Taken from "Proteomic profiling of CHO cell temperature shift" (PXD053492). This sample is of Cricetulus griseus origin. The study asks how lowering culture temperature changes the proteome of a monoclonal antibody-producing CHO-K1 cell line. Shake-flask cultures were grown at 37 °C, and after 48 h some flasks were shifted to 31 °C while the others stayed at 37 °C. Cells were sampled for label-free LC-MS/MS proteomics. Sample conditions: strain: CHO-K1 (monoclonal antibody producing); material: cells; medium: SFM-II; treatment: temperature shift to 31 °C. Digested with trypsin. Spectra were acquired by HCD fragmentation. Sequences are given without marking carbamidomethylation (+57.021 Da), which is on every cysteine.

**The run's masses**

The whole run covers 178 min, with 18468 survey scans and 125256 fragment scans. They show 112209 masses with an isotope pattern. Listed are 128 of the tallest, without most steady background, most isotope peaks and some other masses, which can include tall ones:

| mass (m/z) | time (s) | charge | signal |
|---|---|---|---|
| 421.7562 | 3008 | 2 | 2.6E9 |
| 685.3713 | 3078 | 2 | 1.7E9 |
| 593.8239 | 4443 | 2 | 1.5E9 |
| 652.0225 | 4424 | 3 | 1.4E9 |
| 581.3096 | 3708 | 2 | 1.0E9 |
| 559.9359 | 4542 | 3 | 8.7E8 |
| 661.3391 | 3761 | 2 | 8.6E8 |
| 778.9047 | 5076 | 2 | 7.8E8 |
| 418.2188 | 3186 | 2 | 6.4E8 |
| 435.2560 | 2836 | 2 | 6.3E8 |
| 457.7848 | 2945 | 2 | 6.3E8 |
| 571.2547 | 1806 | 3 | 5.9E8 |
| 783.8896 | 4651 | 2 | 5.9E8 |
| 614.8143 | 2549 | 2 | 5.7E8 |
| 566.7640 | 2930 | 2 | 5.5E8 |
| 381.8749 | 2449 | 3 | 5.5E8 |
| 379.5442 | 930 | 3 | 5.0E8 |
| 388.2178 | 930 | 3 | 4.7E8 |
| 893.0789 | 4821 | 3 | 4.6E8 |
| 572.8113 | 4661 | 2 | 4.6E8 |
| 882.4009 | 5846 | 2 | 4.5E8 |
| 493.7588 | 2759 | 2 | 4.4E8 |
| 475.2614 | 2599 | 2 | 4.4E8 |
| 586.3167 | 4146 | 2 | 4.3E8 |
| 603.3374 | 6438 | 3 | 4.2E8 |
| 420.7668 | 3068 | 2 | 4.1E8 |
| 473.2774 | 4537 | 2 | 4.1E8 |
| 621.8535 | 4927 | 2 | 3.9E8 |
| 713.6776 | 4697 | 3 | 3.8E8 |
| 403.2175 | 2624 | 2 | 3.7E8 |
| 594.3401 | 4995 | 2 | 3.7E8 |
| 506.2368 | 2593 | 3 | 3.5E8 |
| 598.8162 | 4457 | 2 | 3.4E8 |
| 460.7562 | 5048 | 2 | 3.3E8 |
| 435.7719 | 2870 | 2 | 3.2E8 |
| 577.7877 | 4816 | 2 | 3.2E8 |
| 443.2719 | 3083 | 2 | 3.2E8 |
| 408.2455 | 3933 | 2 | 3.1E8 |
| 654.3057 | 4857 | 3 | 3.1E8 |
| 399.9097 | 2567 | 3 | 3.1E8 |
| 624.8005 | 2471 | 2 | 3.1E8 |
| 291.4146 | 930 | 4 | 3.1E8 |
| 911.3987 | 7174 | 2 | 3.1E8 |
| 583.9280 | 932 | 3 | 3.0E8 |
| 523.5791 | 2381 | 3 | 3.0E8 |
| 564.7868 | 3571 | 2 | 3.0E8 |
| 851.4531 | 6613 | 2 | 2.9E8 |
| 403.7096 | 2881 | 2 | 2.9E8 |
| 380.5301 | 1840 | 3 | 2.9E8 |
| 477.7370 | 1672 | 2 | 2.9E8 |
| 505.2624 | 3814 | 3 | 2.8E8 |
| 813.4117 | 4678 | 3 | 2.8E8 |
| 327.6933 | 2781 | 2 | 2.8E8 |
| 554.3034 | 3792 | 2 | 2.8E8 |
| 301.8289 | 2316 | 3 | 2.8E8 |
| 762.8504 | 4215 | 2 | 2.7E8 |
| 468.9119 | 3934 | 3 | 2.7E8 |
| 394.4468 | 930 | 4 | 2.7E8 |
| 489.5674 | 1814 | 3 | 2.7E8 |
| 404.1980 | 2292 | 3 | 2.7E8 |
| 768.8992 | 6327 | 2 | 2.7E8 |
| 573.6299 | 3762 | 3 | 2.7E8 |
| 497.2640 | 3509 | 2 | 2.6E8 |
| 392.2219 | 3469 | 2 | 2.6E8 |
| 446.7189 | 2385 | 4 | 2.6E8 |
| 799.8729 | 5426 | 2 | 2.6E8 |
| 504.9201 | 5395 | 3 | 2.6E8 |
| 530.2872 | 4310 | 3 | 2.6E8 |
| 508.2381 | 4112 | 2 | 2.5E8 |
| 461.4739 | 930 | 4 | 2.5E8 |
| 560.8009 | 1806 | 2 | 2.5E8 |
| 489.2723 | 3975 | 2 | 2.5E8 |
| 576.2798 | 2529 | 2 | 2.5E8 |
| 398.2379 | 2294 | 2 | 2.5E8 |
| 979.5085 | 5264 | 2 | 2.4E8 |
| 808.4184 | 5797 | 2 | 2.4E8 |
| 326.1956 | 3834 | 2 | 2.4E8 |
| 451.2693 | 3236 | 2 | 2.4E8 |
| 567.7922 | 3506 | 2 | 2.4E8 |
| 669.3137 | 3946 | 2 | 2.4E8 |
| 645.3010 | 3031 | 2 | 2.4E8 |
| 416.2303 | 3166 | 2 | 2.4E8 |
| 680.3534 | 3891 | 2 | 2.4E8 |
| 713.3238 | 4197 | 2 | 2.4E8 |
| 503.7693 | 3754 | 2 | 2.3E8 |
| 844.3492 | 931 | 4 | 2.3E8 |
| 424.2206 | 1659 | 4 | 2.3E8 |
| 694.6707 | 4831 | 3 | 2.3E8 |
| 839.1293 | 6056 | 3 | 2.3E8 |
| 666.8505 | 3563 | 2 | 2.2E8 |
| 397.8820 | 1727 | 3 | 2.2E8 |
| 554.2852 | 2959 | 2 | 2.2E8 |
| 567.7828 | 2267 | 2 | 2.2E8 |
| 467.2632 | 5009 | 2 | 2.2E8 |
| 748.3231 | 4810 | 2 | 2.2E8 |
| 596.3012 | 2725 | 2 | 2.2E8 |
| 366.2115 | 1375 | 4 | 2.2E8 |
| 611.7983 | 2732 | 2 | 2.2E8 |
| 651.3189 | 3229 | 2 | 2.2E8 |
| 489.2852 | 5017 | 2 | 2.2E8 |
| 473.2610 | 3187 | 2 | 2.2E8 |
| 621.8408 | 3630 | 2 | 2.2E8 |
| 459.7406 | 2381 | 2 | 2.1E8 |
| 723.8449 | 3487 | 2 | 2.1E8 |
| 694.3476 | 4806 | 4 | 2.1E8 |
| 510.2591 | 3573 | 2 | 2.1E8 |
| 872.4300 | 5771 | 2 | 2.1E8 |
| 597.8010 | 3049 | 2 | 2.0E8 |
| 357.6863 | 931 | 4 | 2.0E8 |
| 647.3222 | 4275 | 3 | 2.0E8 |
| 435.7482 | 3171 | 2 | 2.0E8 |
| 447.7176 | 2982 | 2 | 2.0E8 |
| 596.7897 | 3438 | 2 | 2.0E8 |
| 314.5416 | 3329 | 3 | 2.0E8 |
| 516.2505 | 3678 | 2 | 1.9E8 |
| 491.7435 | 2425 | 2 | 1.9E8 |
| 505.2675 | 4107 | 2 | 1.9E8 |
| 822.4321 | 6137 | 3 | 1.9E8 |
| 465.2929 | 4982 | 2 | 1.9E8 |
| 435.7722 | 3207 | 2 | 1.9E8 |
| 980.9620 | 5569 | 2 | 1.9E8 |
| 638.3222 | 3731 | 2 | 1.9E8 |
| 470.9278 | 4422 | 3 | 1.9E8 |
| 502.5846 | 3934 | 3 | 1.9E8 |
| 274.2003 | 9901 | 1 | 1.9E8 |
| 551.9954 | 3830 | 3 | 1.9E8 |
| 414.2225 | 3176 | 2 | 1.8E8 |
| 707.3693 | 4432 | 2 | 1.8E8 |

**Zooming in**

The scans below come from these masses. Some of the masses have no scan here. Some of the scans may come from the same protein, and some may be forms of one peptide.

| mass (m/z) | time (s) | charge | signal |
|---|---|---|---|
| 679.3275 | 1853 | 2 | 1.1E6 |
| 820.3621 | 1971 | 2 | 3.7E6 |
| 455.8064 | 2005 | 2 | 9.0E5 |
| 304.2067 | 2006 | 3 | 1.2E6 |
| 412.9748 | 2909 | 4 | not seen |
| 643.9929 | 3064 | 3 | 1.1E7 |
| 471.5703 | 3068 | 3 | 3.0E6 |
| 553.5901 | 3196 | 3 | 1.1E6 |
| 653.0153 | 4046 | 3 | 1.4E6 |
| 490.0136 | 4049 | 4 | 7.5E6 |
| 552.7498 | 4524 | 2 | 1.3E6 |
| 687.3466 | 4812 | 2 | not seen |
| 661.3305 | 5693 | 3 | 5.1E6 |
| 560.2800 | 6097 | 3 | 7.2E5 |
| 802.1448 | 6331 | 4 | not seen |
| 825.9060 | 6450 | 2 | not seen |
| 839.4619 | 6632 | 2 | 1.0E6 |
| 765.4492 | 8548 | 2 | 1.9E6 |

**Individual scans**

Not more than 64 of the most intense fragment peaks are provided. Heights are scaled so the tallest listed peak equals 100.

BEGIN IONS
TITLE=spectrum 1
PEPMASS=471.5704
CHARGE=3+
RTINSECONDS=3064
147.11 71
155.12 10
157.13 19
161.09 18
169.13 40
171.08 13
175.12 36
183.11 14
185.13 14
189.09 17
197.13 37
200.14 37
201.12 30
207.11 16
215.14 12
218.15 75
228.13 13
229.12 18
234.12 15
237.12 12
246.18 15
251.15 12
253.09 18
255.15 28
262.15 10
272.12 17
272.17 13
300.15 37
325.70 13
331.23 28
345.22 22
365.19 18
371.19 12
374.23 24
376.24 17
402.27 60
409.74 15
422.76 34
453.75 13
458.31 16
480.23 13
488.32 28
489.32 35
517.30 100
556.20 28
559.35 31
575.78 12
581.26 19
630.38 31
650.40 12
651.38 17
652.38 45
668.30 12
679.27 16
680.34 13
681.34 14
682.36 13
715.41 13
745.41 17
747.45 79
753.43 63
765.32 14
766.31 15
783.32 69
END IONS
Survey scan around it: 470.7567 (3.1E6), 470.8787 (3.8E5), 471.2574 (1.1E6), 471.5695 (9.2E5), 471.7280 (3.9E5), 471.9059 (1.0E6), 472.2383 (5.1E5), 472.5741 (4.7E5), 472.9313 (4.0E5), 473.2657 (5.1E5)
Candidate peptides:
* NIHDTSDLDAIAK (very high)
Source protein: Constitutive coactivator of PPAR-gamma-like protein 1 isoform X4 (Fam120a, A0A9J7FT24)
Peak annotations: y1 147.11 | y2 218.15 | y3 331.23 | y4 402.27 | y5 517.30 | y6 630.38 | y7 745.41 | b2 228.13 | b3 365.19 | b4 480.23 | b5 581.26 | b6 668.30 | b7 783.32 | y2-NH3 201.12 | b7-H2O 765.32 | a2 200.14 | internal-LDA 300.15 | internal-DAIA 371.19

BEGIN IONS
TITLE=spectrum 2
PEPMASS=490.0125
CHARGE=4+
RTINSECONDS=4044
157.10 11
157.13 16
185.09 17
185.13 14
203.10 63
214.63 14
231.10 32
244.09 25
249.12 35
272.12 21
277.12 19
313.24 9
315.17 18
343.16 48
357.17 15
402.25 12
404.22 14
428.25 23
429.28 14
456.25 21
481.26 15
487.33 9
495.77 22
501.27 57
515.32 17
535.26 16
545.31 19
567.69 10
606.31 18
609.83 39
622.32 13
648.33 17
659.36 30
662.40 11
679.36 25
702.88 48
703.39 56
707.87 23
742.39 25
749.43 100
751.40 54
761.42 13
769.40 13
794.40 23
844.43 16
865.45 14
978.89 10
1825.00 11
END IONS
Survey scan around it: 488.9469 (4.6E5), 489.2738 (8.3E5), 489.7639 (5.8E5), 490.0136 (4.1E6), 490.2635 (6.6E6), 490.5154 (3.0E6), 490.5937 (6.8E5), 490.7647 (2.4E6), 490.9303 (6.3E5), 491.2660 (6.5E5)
Candidate peptides:
* VGDAIPSVEVFEREPGKK (very high)
Source protein: Peroxiredoxin-5 (Prdx5, G3I887)
Peak annotations: y4 429.28 | y8^2 495.77 | y9^2 545.31 | y10^2 609.83 | y11^2 659.36 | y12^2 702.88 | y13^2 751.40 | y13^3 501.27 | b2 157.10 | b3 272.12 | b4 343.16 | b5 456.25 | y13-H2O^2 742.39 | b7-H2O 622.32 | a4 315.17 | internal-GDA 244.09 | internal-GDAI 357.17

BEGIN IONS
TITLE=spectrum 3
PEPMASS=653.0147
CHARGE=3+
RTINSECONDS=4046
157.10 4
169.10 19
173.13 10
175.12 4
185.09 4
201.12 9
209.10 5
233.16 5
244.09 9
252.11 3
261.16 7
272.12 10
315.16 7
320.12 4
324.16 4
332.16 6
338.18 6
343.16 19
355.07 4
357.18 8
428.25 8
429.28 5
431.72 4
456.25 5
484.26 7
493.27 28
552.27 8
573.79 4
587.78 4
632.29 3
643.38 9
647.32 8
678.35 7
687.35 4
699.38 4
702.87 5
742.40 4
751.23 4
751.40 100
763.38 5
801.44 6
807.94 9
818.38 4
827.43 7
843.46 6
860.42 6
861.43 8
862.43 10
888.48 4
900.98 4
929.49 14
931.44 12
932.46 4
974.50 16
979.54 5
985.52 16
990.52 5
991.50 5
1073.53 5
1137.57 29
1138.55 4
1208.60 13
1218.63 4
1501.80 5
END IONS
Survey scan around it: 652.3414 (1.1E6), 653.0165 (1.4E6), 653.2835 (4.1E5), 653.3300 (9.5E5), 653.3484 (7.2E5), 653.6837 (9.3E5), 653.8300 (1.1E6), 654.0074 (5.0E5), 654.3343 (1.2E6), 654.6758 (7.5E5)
Same neutral mass as scan 2, at another charge and at about the same time. Recurring here: scan 2's b2, b3, b4, b5, y4, y12^2 and y13^2.
Candidate peptides:
* VGDAIPSVEVFEREPGKK (very high)
Source protein: Peroxiredoxin-5 (Prdx5, G3I887)
Peak annotations: y4 429.28 | y7 843.46 | y8 990.52 | y10 1218.63 | y12^2 702.87 | y13 1501.80 | y13^2 751.40 | y14^2 807.94 | y16^2 900.98 | y17^2 929.49 | b2 157.10 | b3 272.12 | b4 343.16 | b5 456.25 | y13-H2O^2 742.40 | a4 315.16 | a5 428.25 | internal-GDA 244.09 | internal-GDAI 357.18

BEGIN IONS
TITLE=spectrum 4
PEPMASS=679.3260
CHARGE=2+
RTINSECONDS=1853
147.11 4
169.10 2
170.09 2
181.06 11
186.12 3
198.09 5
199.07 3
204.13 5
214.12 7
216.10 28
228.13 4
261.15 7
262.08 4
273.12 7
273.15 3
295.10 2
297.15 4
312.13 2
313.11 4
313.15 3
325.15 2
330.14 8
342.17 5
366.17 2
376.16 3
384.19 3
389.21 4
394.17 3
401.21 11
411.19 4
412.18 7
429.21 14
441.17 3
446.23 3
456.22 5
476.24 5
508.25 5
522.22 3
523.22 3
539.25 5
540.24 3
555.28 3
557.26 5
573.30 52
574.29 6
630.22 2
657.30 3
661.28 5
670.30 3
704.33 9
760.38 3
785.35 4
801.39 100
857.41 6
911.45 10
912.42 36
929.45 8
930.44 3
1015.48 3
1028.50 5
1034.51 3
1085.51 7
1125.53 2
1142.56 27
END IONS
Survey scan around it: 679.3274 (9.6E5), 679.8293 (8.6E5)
Candidate peptides:
* SQGGVQPMPSQGGK (very high)
Source protein: Constitutive coactivator of PPAR-gamma-like protein 1 isoform X4 (Fam120a, A0A9J7FT24)
Peak annotations: y1 147.11 | y2 204.13 | y3 261.15 | y4 389.21 | y5 476.24 | y6 573.30 | y7 704.33 | y8 801.39 | y9 929.45 | y10 1028.50 | y11 1085.51 | y12 1142.56 | b2 216.10 | b3 273.12 | b4 330.14 | b5 429.21 | b6 557.26 | b8 785.35 | y2-H2O 186.12 | y6-H2O 555.28 | y9-H2O 911.45 | y9-NH3 912.42 | y9-H2O^2 456.22 | y12-NH3 1125.53 | b2-H2O 198.09 | b2-NH3 199.07 | b4-H2O 312.13 | b4-NH3 313.11 | b5-H2O 411.19 | b5-NH3 412.18 | b6-H2O 539.25 | b6-NH3 540.24 | a5 401.21 | internal-GGV 214.12 | internal-VQ 228.13 | internal-PSQ 313.15 | internal-QGGV 342.17

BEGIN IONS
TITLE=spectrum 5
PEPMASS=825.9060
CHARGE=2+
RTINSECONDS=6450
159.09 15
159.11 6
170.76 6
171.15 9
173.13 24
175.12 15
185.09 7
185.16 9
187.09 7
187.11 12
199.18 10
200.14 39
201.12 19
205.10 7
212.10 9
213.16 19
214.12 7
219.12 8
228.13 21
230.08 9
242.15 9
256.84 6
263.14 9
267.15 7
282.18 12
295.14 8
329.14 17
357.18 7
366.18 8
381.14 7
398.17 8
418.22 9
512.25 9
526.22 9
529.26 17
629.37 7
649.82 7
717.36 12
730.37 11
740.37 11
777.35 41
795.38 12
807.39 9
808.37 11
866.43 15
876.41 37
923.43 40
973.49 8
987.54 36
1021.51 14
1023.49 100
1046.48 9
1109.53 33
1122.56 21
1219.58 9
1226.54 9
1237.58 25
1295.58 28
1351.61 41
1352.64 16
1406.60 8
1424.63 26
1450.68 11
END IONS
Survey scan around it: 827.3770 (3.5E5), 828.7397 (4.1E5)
Candidate peptides:
* LSVNDVFVTEEWGR (very high)
Source protein: Peroxiredoxin-5 (Prdx5, G3I887)
Peak annotations: y1 175.12 | y3 418.22 | y6 777.35 | y7 876.41 | y8 1023.49 | y8^2 512.25 | y9 1122.56 | y10 1237.58 | y11 1351.61 | y12 1450.68 | b2 201.12 | b5 529.26 | y10-H2O 1219.58 | b3-H2O 282.18 | a2 173.13 | internal-SV-CO 159.11 | internal-SV 187.11 | internal-VN 214.12 | internal-ND 230.08 | internal-VND 329.14 | Imm-W 159.09

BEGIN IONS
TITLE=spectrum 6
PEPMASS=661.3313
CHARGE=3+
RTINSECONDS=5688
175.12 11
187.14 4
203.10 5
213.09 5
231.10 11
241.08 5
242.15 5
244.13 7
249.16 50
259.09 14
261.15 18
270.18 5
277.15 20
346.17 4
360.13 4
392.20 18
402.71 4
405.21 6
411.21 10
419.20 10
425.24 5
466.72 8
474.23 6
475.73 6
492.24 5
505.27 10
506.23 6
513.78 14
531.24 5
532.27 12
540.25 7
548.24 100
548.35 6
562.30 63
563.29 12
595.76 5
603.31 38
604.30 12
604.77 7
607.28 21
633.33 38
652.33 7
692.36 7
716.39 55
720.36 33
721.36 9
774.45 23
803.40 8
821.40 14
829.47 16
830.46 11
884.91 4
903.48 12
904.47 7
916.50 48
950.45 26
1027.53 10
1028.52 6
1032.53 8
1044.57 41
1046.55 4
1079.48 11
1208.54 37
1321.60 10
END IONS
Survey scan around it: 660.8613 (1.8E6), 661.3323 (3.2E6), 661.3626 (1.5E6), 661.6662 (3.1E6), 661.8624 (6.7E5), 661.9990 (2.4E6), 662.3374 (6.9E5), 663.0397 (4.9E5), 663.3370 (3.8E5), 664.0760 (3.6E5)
Candidate peptides:
* FRSDTITEEELVGLMNK (very high)
Source protein: Carbonyl reductase (NADPH) (CHCR2, Q924V2)
Peak annotations: y2 261.15 | y3 392.20 | y4 505.27 | y5 562.30 | y7 774.45 | y8 903.48 | y9 1032.53 | b4 506.23 | b5 607.28 | b6 720.36 | b7 821.40 | b7^2 411.21 | b8 950.45 | b8^2 475.73 | b9 1079.48 | b9^2 540.25 | b10 1208.54 | b10^2 604.77 | b11 1321.60 | y2-NH3 244.13 | b7-H2O 803.40 | b8-H2O^2 466.72 | b9-H2O^2 531.24 | b10-H2O^2 595.76 | a6 692.36 | internal-LVG 270.18
Probable co-eluting peptide: YLQSLLAEVER, charge 2, m/z 660.86; its peaks: y1 175.12 | b2 277.15 | b3 405.21 | y4 532.27 | y5 603.31 | y6 716.39 | y7 829.47 | y8 916.50 | y9 1044.57

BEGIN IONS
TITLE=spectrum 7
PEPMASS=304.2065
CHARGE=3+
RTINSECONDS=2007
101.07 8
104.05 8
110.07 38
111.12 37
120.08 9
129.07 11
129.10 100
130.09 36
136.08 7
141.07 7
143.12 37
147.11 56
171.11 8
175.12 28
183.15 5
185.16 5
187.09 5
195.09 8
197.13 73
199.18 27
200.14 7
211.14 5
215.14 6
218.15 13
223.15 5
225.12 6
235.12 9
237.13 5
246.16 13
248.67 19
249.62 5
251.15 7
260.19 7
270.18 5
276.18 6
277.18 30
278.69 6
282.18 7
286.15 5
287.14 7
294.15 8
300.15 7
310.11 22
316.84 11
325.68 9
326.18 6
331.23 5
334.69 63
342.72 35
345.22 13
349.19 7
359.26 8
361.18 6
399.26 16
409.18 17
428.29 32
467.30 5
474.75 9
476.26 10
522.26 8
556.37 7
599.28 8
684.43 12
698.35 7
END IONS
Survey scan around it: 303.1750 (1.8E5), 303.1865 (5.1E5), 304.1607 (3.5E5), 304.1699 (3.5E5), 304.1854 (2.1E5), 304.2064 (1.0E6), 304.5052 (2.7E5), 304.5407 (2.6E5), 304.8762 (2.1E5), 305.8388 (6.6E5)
Candidate peptides:
* LLGAKPLAK (very high)
Source protein: procollagen galactosyltransferase (A0A8C2MF20)
Peak annotations: y1 147.11 | y2 218.15 | y3 331.23 | y4 428.29 | y5^2 278.69 | y7 684.43 | y7^2 342.72 | y8^2 399.26 | y1-H2O 129.10 | y1-NH3 130.09 | y2-H2O 200.14 | y5-NH3^2 270.18 | b6-NH3^2 282.18 | a2 199.18

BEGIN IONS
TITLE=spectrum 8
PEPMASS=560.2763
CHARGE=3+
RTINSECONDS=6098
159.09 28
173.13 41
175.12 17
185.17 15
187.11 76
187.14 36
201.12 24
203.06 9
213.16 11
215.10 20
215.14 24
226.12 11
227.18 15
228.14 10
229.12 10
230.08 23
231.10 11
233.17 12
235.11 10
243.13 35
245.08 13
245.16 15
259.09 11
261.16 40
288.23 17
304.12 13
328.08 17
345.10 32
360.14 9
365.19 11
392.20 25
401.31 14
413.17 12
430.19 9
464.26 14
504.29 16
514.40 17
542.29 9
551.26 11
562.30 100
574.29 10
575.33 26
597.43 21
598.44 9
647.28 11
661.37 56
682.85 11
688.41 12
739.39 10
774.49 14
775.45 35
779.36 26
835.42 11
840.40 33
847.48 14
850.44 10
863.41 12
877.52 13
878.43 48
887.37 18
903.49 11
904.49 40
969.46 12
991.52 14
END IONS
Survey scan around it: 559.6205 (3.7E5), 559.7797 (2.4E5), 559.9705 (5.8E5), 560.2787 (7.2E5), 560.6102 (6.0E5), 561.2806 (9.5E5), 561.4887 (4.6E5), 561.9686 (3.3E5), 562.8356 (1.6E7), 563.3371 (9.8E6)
Compared with scan 6, this peptide measures about 303.17 Da lighter. The peaks in common include scan 6's y2, y3, y5 and y8. Shifted by that mass: scan 6's b4 to 203.06 (b2 here), b5 to 304.12 (b3 here), b8 to 647.28 (b6 here).
Candidate peptides:
* SDTITEEELVGLMNK (very high)
Source protein: Carbonyl reductase (NADPH) (CHCR2, Q924V2)
Peak annotations: y2 261.16 | y3 392.20 | y5 562.30 | y6 661.37 | y8 903.49 | b2 203.06 | b3 304.12 | b6 647.28 | b8-H2O 887.37 | internal-TEE 360.14

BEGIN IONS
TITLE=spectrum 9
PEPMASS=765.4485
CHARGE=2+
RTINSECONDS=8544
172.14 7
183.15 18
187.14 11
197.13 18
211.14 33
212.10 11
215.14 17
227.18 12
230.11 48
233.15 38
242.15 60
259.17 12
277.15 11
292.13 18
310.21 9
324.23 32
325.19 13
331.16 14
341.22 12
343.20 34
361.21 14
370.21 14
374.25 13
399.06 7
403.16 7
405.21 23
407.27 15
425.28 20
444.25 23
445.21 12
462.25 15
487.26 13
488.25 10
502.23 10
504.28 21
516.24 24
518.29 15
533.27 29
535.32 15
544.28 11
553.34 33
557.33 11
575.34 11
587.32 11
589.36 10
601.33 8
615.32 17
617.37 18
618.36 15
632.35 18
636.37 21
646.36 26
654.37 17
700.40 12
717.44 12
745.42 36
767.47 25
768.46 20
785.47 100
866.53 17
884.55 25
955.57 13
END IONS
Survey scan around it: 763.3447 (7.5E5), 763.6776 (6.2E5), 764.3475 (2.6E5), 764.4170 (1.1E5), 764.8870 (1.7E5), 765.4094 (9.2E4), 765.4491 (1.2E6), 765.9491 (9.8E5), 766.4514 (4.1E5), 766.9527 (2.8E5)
Candidate peptides: no confident match

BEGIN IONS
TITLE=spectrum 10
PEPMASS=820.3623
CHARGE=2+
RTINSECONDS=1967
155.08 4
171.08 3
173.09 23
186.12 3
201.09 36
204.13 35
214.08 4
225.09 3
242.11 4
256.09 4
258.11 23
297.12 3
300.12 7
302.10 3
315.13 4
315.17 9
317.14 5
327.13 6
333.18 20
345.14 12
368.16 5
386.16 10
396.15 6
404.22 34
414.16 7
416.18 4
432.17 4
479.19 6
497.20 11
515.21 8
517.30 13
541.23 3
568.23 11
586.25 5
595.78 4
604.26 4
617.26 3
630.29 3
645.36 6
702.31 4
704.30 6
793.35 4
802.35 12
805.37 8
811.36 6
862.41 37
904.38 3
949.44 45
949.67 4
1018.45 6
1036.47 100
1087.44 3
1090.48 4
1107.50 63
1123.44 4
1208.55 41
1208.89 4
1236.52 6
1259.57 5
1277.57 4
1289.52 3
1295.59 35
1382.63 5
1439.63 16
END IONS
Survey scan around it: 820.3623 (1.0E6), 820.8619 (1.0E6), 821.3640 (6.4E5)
Candidate peptides:
* AEGSSTASSGCQLAEGK (very high)
Source protein: Constitutive coactivator of PPAR-gamma-like protein 1 isoform X4 (Fam120a, A0A9J7FT24)
Peak annotations: y2 204.13 | y3 333.18 | y4 404.22 | y5 517.30 | y6 645.36 | y7 805.37 | y8 862.41 | y9 949.44 | y10 1036.47 | y11 1107.50 | y12 1208.55 | y13 1295.59 | y14 1382.63 | y15 1439.63 | b2 201.09 | b3 258.11 | b4 345.14 | b5 432.17 | b7 604.26 | b12 1123.44 | b13 1236.52 | y2-H2O 186.12 | y3-H2O 315.17 | y10-H2O 1018.45 | y11-NH3 1090.48 | y12-H2O^2 595.78 | y13-H2O 1277.57 | b4-H2O 327.13 | b5-H2O 414.16 | b6-H2O 515.21 | b7-H2O 586.25 | a2 173.09 | a4 317.14 | parent-H2O^2 811.36

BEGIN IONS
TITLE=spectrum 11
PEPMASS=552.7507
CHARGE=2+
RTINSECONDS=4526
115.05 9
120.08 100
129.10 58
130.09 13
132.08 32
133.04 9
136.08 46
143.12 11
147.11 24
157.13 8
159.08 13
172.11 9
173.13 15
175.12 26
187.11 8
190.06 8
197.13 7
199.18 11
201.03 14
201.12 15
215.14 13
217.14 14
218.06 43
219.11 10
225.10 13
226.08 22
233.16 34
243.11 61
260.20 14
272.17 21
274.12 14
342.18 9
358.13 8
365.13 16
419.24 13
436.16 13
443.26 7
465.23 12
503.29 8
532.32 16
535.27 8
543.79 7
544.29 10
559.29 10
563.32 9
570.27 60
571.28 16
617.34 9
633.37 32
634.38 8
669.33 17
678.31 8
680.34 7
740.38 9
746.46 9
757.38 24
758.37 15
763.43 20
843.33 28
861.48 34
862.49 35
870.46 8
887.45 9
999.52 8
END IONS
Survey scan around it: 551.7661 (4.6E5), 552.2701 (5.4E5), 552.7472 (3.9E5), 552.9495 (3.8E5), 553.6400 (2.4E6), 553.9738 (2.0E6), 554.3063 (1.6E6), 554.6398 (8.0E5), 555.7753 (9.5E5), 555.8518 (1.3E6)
Candidate peptides:
* GCFAVPMVHS (very high)
Source protein: procollagen galactosyltransferase (A0A8C2MF20)
Peak annotations: y2 243.11 | y3 342.18 | y5 570.27 | y6 669.33 | y7 740.38 | y8 887.45 | b2 218.06 | b3 365.13 | b4 436.16 | y2-H2O 225.10 | a2 190.06 | internal-PMVH 465.23 | Imm-F 120.08 | Imm-C(cam) 133.04

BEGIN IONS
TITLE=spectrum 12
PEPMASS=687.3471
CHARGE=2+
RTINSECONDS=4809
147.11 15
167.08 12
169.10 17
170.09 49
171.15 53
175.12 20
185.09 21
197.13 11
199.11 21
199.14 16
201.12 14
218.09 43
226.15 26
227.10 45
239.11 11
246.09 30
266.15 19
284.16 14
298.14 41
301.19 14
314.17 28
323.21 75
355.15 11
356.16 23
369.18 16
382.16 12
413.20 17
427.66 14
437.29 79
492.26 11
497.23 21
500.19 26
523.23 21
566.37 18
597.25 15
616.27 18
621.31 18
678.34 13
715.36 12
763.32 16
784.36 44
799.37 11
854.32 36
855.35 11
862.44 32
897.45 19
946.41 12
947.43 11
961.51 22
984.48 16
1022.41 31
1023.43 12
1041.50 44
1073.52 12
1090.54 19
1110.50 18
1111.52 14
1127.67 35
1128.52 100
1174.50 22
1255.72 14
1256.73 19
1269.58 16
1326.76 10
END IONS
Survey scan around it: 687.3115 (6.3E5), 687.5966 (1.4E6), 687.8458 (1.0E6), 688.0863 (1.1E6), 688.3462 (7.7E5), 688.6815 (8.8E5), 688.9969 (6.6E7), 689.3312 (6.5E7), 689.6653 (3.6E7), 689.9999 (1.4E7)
Candidate peptides:
* PSVEVFEREPGK (moderate)
Source protein: Peroxiredoxin-5 (Prdx5, G3I887), if the peptide is right
Peak annotations: y1 147.11 | y3 301.19 | y6 715.36 | y7 862.44 | y8 961.51 | y9 1090.54 | b2 185.09 | b3 284.16 | b4 413.20 | b9 1073.52 | b2-H2O 167.08 | b3-H2O 266.15 | parent-H2O^2 678.34

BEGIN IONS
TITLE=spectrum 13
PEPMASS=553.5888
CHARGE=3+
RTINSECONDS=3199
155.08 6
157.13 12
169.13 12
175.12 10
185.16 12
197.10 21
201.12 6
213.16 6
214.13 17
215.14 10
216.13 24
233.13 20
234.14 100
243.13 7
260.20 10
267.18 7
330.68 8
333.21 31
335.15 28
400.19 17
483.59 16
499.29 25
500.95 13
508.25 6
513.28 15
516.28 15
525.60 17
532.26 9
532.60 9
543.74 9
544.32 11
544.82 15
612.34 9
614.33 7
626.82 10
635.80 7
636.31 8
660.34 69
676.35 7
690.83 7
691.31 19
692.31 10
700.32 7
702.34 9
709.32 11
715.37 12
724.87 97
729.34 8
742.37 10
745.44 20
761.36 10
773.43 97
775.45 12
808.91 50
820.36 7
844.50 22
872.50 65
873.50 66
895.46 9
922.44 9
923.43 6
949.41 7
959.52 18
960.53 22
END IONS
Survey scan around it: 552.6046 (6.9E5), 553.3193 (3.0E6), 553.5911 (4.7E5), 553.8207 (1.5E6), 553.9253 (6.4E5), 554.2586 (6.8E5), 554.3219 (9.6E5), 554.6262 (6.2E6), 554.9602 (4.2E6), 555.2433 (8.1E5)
Candidate peptides:
* M[Oxidation]LQALHEQEIDCR (high)
Source protein: procollagen galactosyltransferase (A0A8C2MF20)
Peak annotations: y1 175.12 | y2 335.15 | y5 692.31 | y6 820.36 | y7 949.41 | y8^2 543.74 | y10^2 635.80 | y11-H2O^2 690.83 | y11-NH3^2 691.31 | a2 233.13 | parent-CH4SO^3 532.26 | parent-CH4SO^3 13C 532.60 | y10^2 13C 636.31
Probable co-eluting peptide: RQDLFIVSK, charge 2, m/z 553.32; its peaks: y2 234.14 | y3 333.21 | b3 400.19 | b4 513.28 | b6 773.43 | b7 872.50

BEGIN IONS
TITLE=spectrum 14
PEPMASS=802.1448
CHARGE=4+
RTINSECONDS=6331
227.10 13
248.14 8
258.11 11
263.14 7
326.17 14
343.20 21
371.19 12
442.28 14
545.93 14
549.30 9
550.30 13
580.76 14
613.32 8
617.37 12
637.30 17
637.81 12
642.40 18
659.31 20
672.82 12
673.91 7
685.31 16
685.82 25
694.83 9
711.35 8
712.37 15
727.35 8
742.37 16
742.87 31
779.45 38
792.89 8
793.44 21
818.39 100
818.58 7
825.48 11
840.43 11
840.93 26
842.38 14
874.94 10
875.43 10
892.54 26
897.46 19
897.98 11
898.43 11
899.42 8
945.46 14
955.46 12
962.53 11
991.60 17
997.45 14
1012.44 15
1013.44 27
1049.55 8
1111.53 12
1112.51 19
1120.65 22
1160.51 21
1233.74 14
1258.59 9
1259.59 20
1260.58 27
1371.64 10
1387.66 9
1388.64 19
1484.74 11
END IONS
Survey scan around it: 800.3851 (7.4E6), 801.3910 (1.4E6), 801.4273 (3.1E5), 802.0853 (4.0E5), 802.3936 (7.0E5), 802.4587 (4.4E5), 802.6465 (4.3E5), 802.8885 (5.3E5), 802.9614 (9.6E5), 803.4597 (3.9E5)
Candidate peptides:
* SPEEGAETPVYLALLPPDAEGPHGQFVQEK (low)
Source protein: Carbonyl reductase (NADPH) (CHCR2, Q924V2), if the peptide is right
Peak annotations: y15^2 818.39 | y15^3 545.93 | y16^2 874.94 | b10 997.45 | b11 1160.51 | y8-NH3 955.46

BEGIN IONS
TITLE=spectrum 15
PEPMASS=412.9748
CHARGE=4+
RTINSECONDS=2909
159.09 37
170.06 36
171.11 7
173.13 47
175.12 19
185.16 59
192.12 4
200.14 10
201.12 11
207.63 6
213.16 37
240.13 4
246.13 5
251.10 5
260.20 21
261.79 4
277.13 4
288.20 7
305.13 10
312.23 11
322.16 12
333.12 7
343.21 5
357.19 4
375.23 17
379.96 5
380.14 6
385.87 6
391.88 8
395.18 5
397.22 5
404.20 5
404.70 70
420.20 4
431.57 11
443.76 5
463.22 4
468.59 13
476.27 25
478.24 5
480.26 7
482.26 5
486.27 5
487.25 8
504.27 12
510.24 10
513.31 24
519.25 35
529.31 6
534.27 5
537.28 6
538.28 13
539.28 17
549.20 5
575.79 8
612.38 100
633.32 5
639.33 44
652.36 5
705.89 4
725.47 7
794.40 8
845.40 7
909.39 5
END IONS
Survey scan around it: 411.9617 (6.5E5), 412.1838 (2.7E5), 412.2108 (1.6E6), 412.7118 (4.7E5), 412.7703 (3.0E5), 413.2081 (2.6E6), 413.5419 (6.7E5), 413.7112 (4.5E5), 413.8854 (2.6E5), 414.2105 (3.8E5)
Candidate peptides: no peptide assigned

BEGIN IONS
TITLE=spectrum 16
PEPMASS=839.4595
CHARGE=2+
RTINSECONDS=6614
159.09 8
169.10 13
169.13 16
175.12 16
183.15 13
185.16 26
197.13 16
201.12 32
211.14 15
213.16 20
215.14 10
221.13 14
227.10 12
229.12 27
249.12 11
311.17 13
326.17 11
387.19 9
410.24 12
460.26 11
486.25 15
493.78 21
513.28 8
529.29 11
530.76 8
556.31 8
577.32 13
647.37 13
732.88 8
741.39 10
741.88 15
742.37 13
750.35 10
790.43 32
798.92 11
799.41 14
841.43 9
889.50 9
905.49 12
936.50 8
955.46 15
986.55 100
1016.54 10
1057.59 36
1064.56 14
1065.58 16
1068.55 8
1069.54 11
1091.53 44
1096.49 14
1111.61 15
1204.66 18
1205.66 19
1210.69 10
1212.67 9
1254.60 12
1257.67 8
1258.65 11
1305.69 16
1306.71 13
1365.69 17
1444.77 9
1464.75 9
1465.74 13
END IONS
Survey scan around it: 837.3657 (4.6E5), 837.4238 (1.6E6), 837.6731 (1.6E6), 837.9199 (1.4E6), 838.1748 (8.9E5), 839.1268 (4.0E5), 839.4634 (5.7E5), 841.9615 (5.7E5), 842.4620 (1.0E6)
Candidate peptides: unassigned
Part of the spectrum fits: VETGVLKPGMVVTFAPVNVTTEVK, charge 3, m/z 839.13; its peaks: b2 229.12 | b4 387.19 | b5 486.25 | y5 577.32 | y7 790.43 | y8 889.50 | y9 986.55 | y10 1057.59 | y11 1204.66 | b12 1210.69

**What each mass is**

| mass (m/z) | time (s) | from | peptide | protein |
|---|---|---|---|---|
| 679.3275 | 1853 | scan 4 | SQGGVQPMPSQGGK | Fam120a |
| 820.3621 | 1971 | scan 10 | AEGSSTASSGCQLAEGK | Fam120a |
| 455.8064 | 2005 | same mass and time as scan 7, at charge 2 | LLGAKPLAK | procollagen galactosyltransferase (A0A8C2MF20) |
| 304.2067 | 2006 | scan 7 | LLGAKPLAK | procollagen galactosyltransferase (A0A8C2MF20) |
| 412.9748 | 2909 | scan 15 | unknown | - |
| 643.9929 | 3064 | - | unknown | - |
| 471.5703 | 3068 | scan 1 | NIHDTSDLDAIAK | Fam120a |
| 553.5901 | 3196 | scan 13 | M[Oxidation]LQALHEQEIDCR | procollagen galactosyltransferase (A0A8C2MF20) |
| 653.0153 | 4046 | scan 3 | VGDAIPSVEVFEREPGKK | Prdx5 |
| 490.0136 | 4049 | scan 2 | VGDAIPSVEVFEREPGKK | Prdx5 |
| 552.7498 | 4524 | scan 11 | GCFAVPMVHS | procollagen galactosyltransferase (A0A8C2MF20) |
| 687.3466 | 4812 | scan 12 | PSVEVFEREPGK (uncertain) | Prdx5, if the peptide is right |
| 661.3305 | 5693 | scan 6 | FRSDTITEEELVGLMNK | CHCR2 |
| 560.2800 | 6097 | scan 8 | SDTITEEELVGLMNK | CHCR2 |
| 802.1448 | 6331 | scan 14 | SPEEGAETPVYLALLPPDAEGPHGQFVQEK (uncertain) | CHCR2, if the peptide is right |
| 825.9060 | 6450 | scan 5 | LSVNDVFVTEEWGR | Prdx5 |
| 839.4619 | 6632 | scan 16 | unknown | - |
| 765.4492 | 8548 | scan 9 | unknown | - |

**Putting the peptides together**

- Scans 1, 4 and 10: 3 peptides of Constitutive coactivator of PPAR-gamma-like protein 1 isoform X4 (Fam120a, A0A9J7FT24). These scans cover residues 292-304, 501-517 and 934-947 of its 1119 residues.
- Scans 2, 3 and 5: 2 peptides of Peroxiredoxin-5 (Prdx5, G3I887). These scans cover residues 57-74 and 125-138 of its 213 residues. Scan 12 may belong here too.
- Scans 6 and 8: 2 peptides of Carbonyl reductase (NADPH) (CHCR2, Q924V2). These scans cover residues 158-174 of its 277 residues. Scan 14 may belong here too.
- Scans 7, 11 and 13: 3 peptides of procollagen galactosyltransferase (A0A8C2MF20). These scans cover residues 221-230, 352-364 and 503-511 of its 616 residues.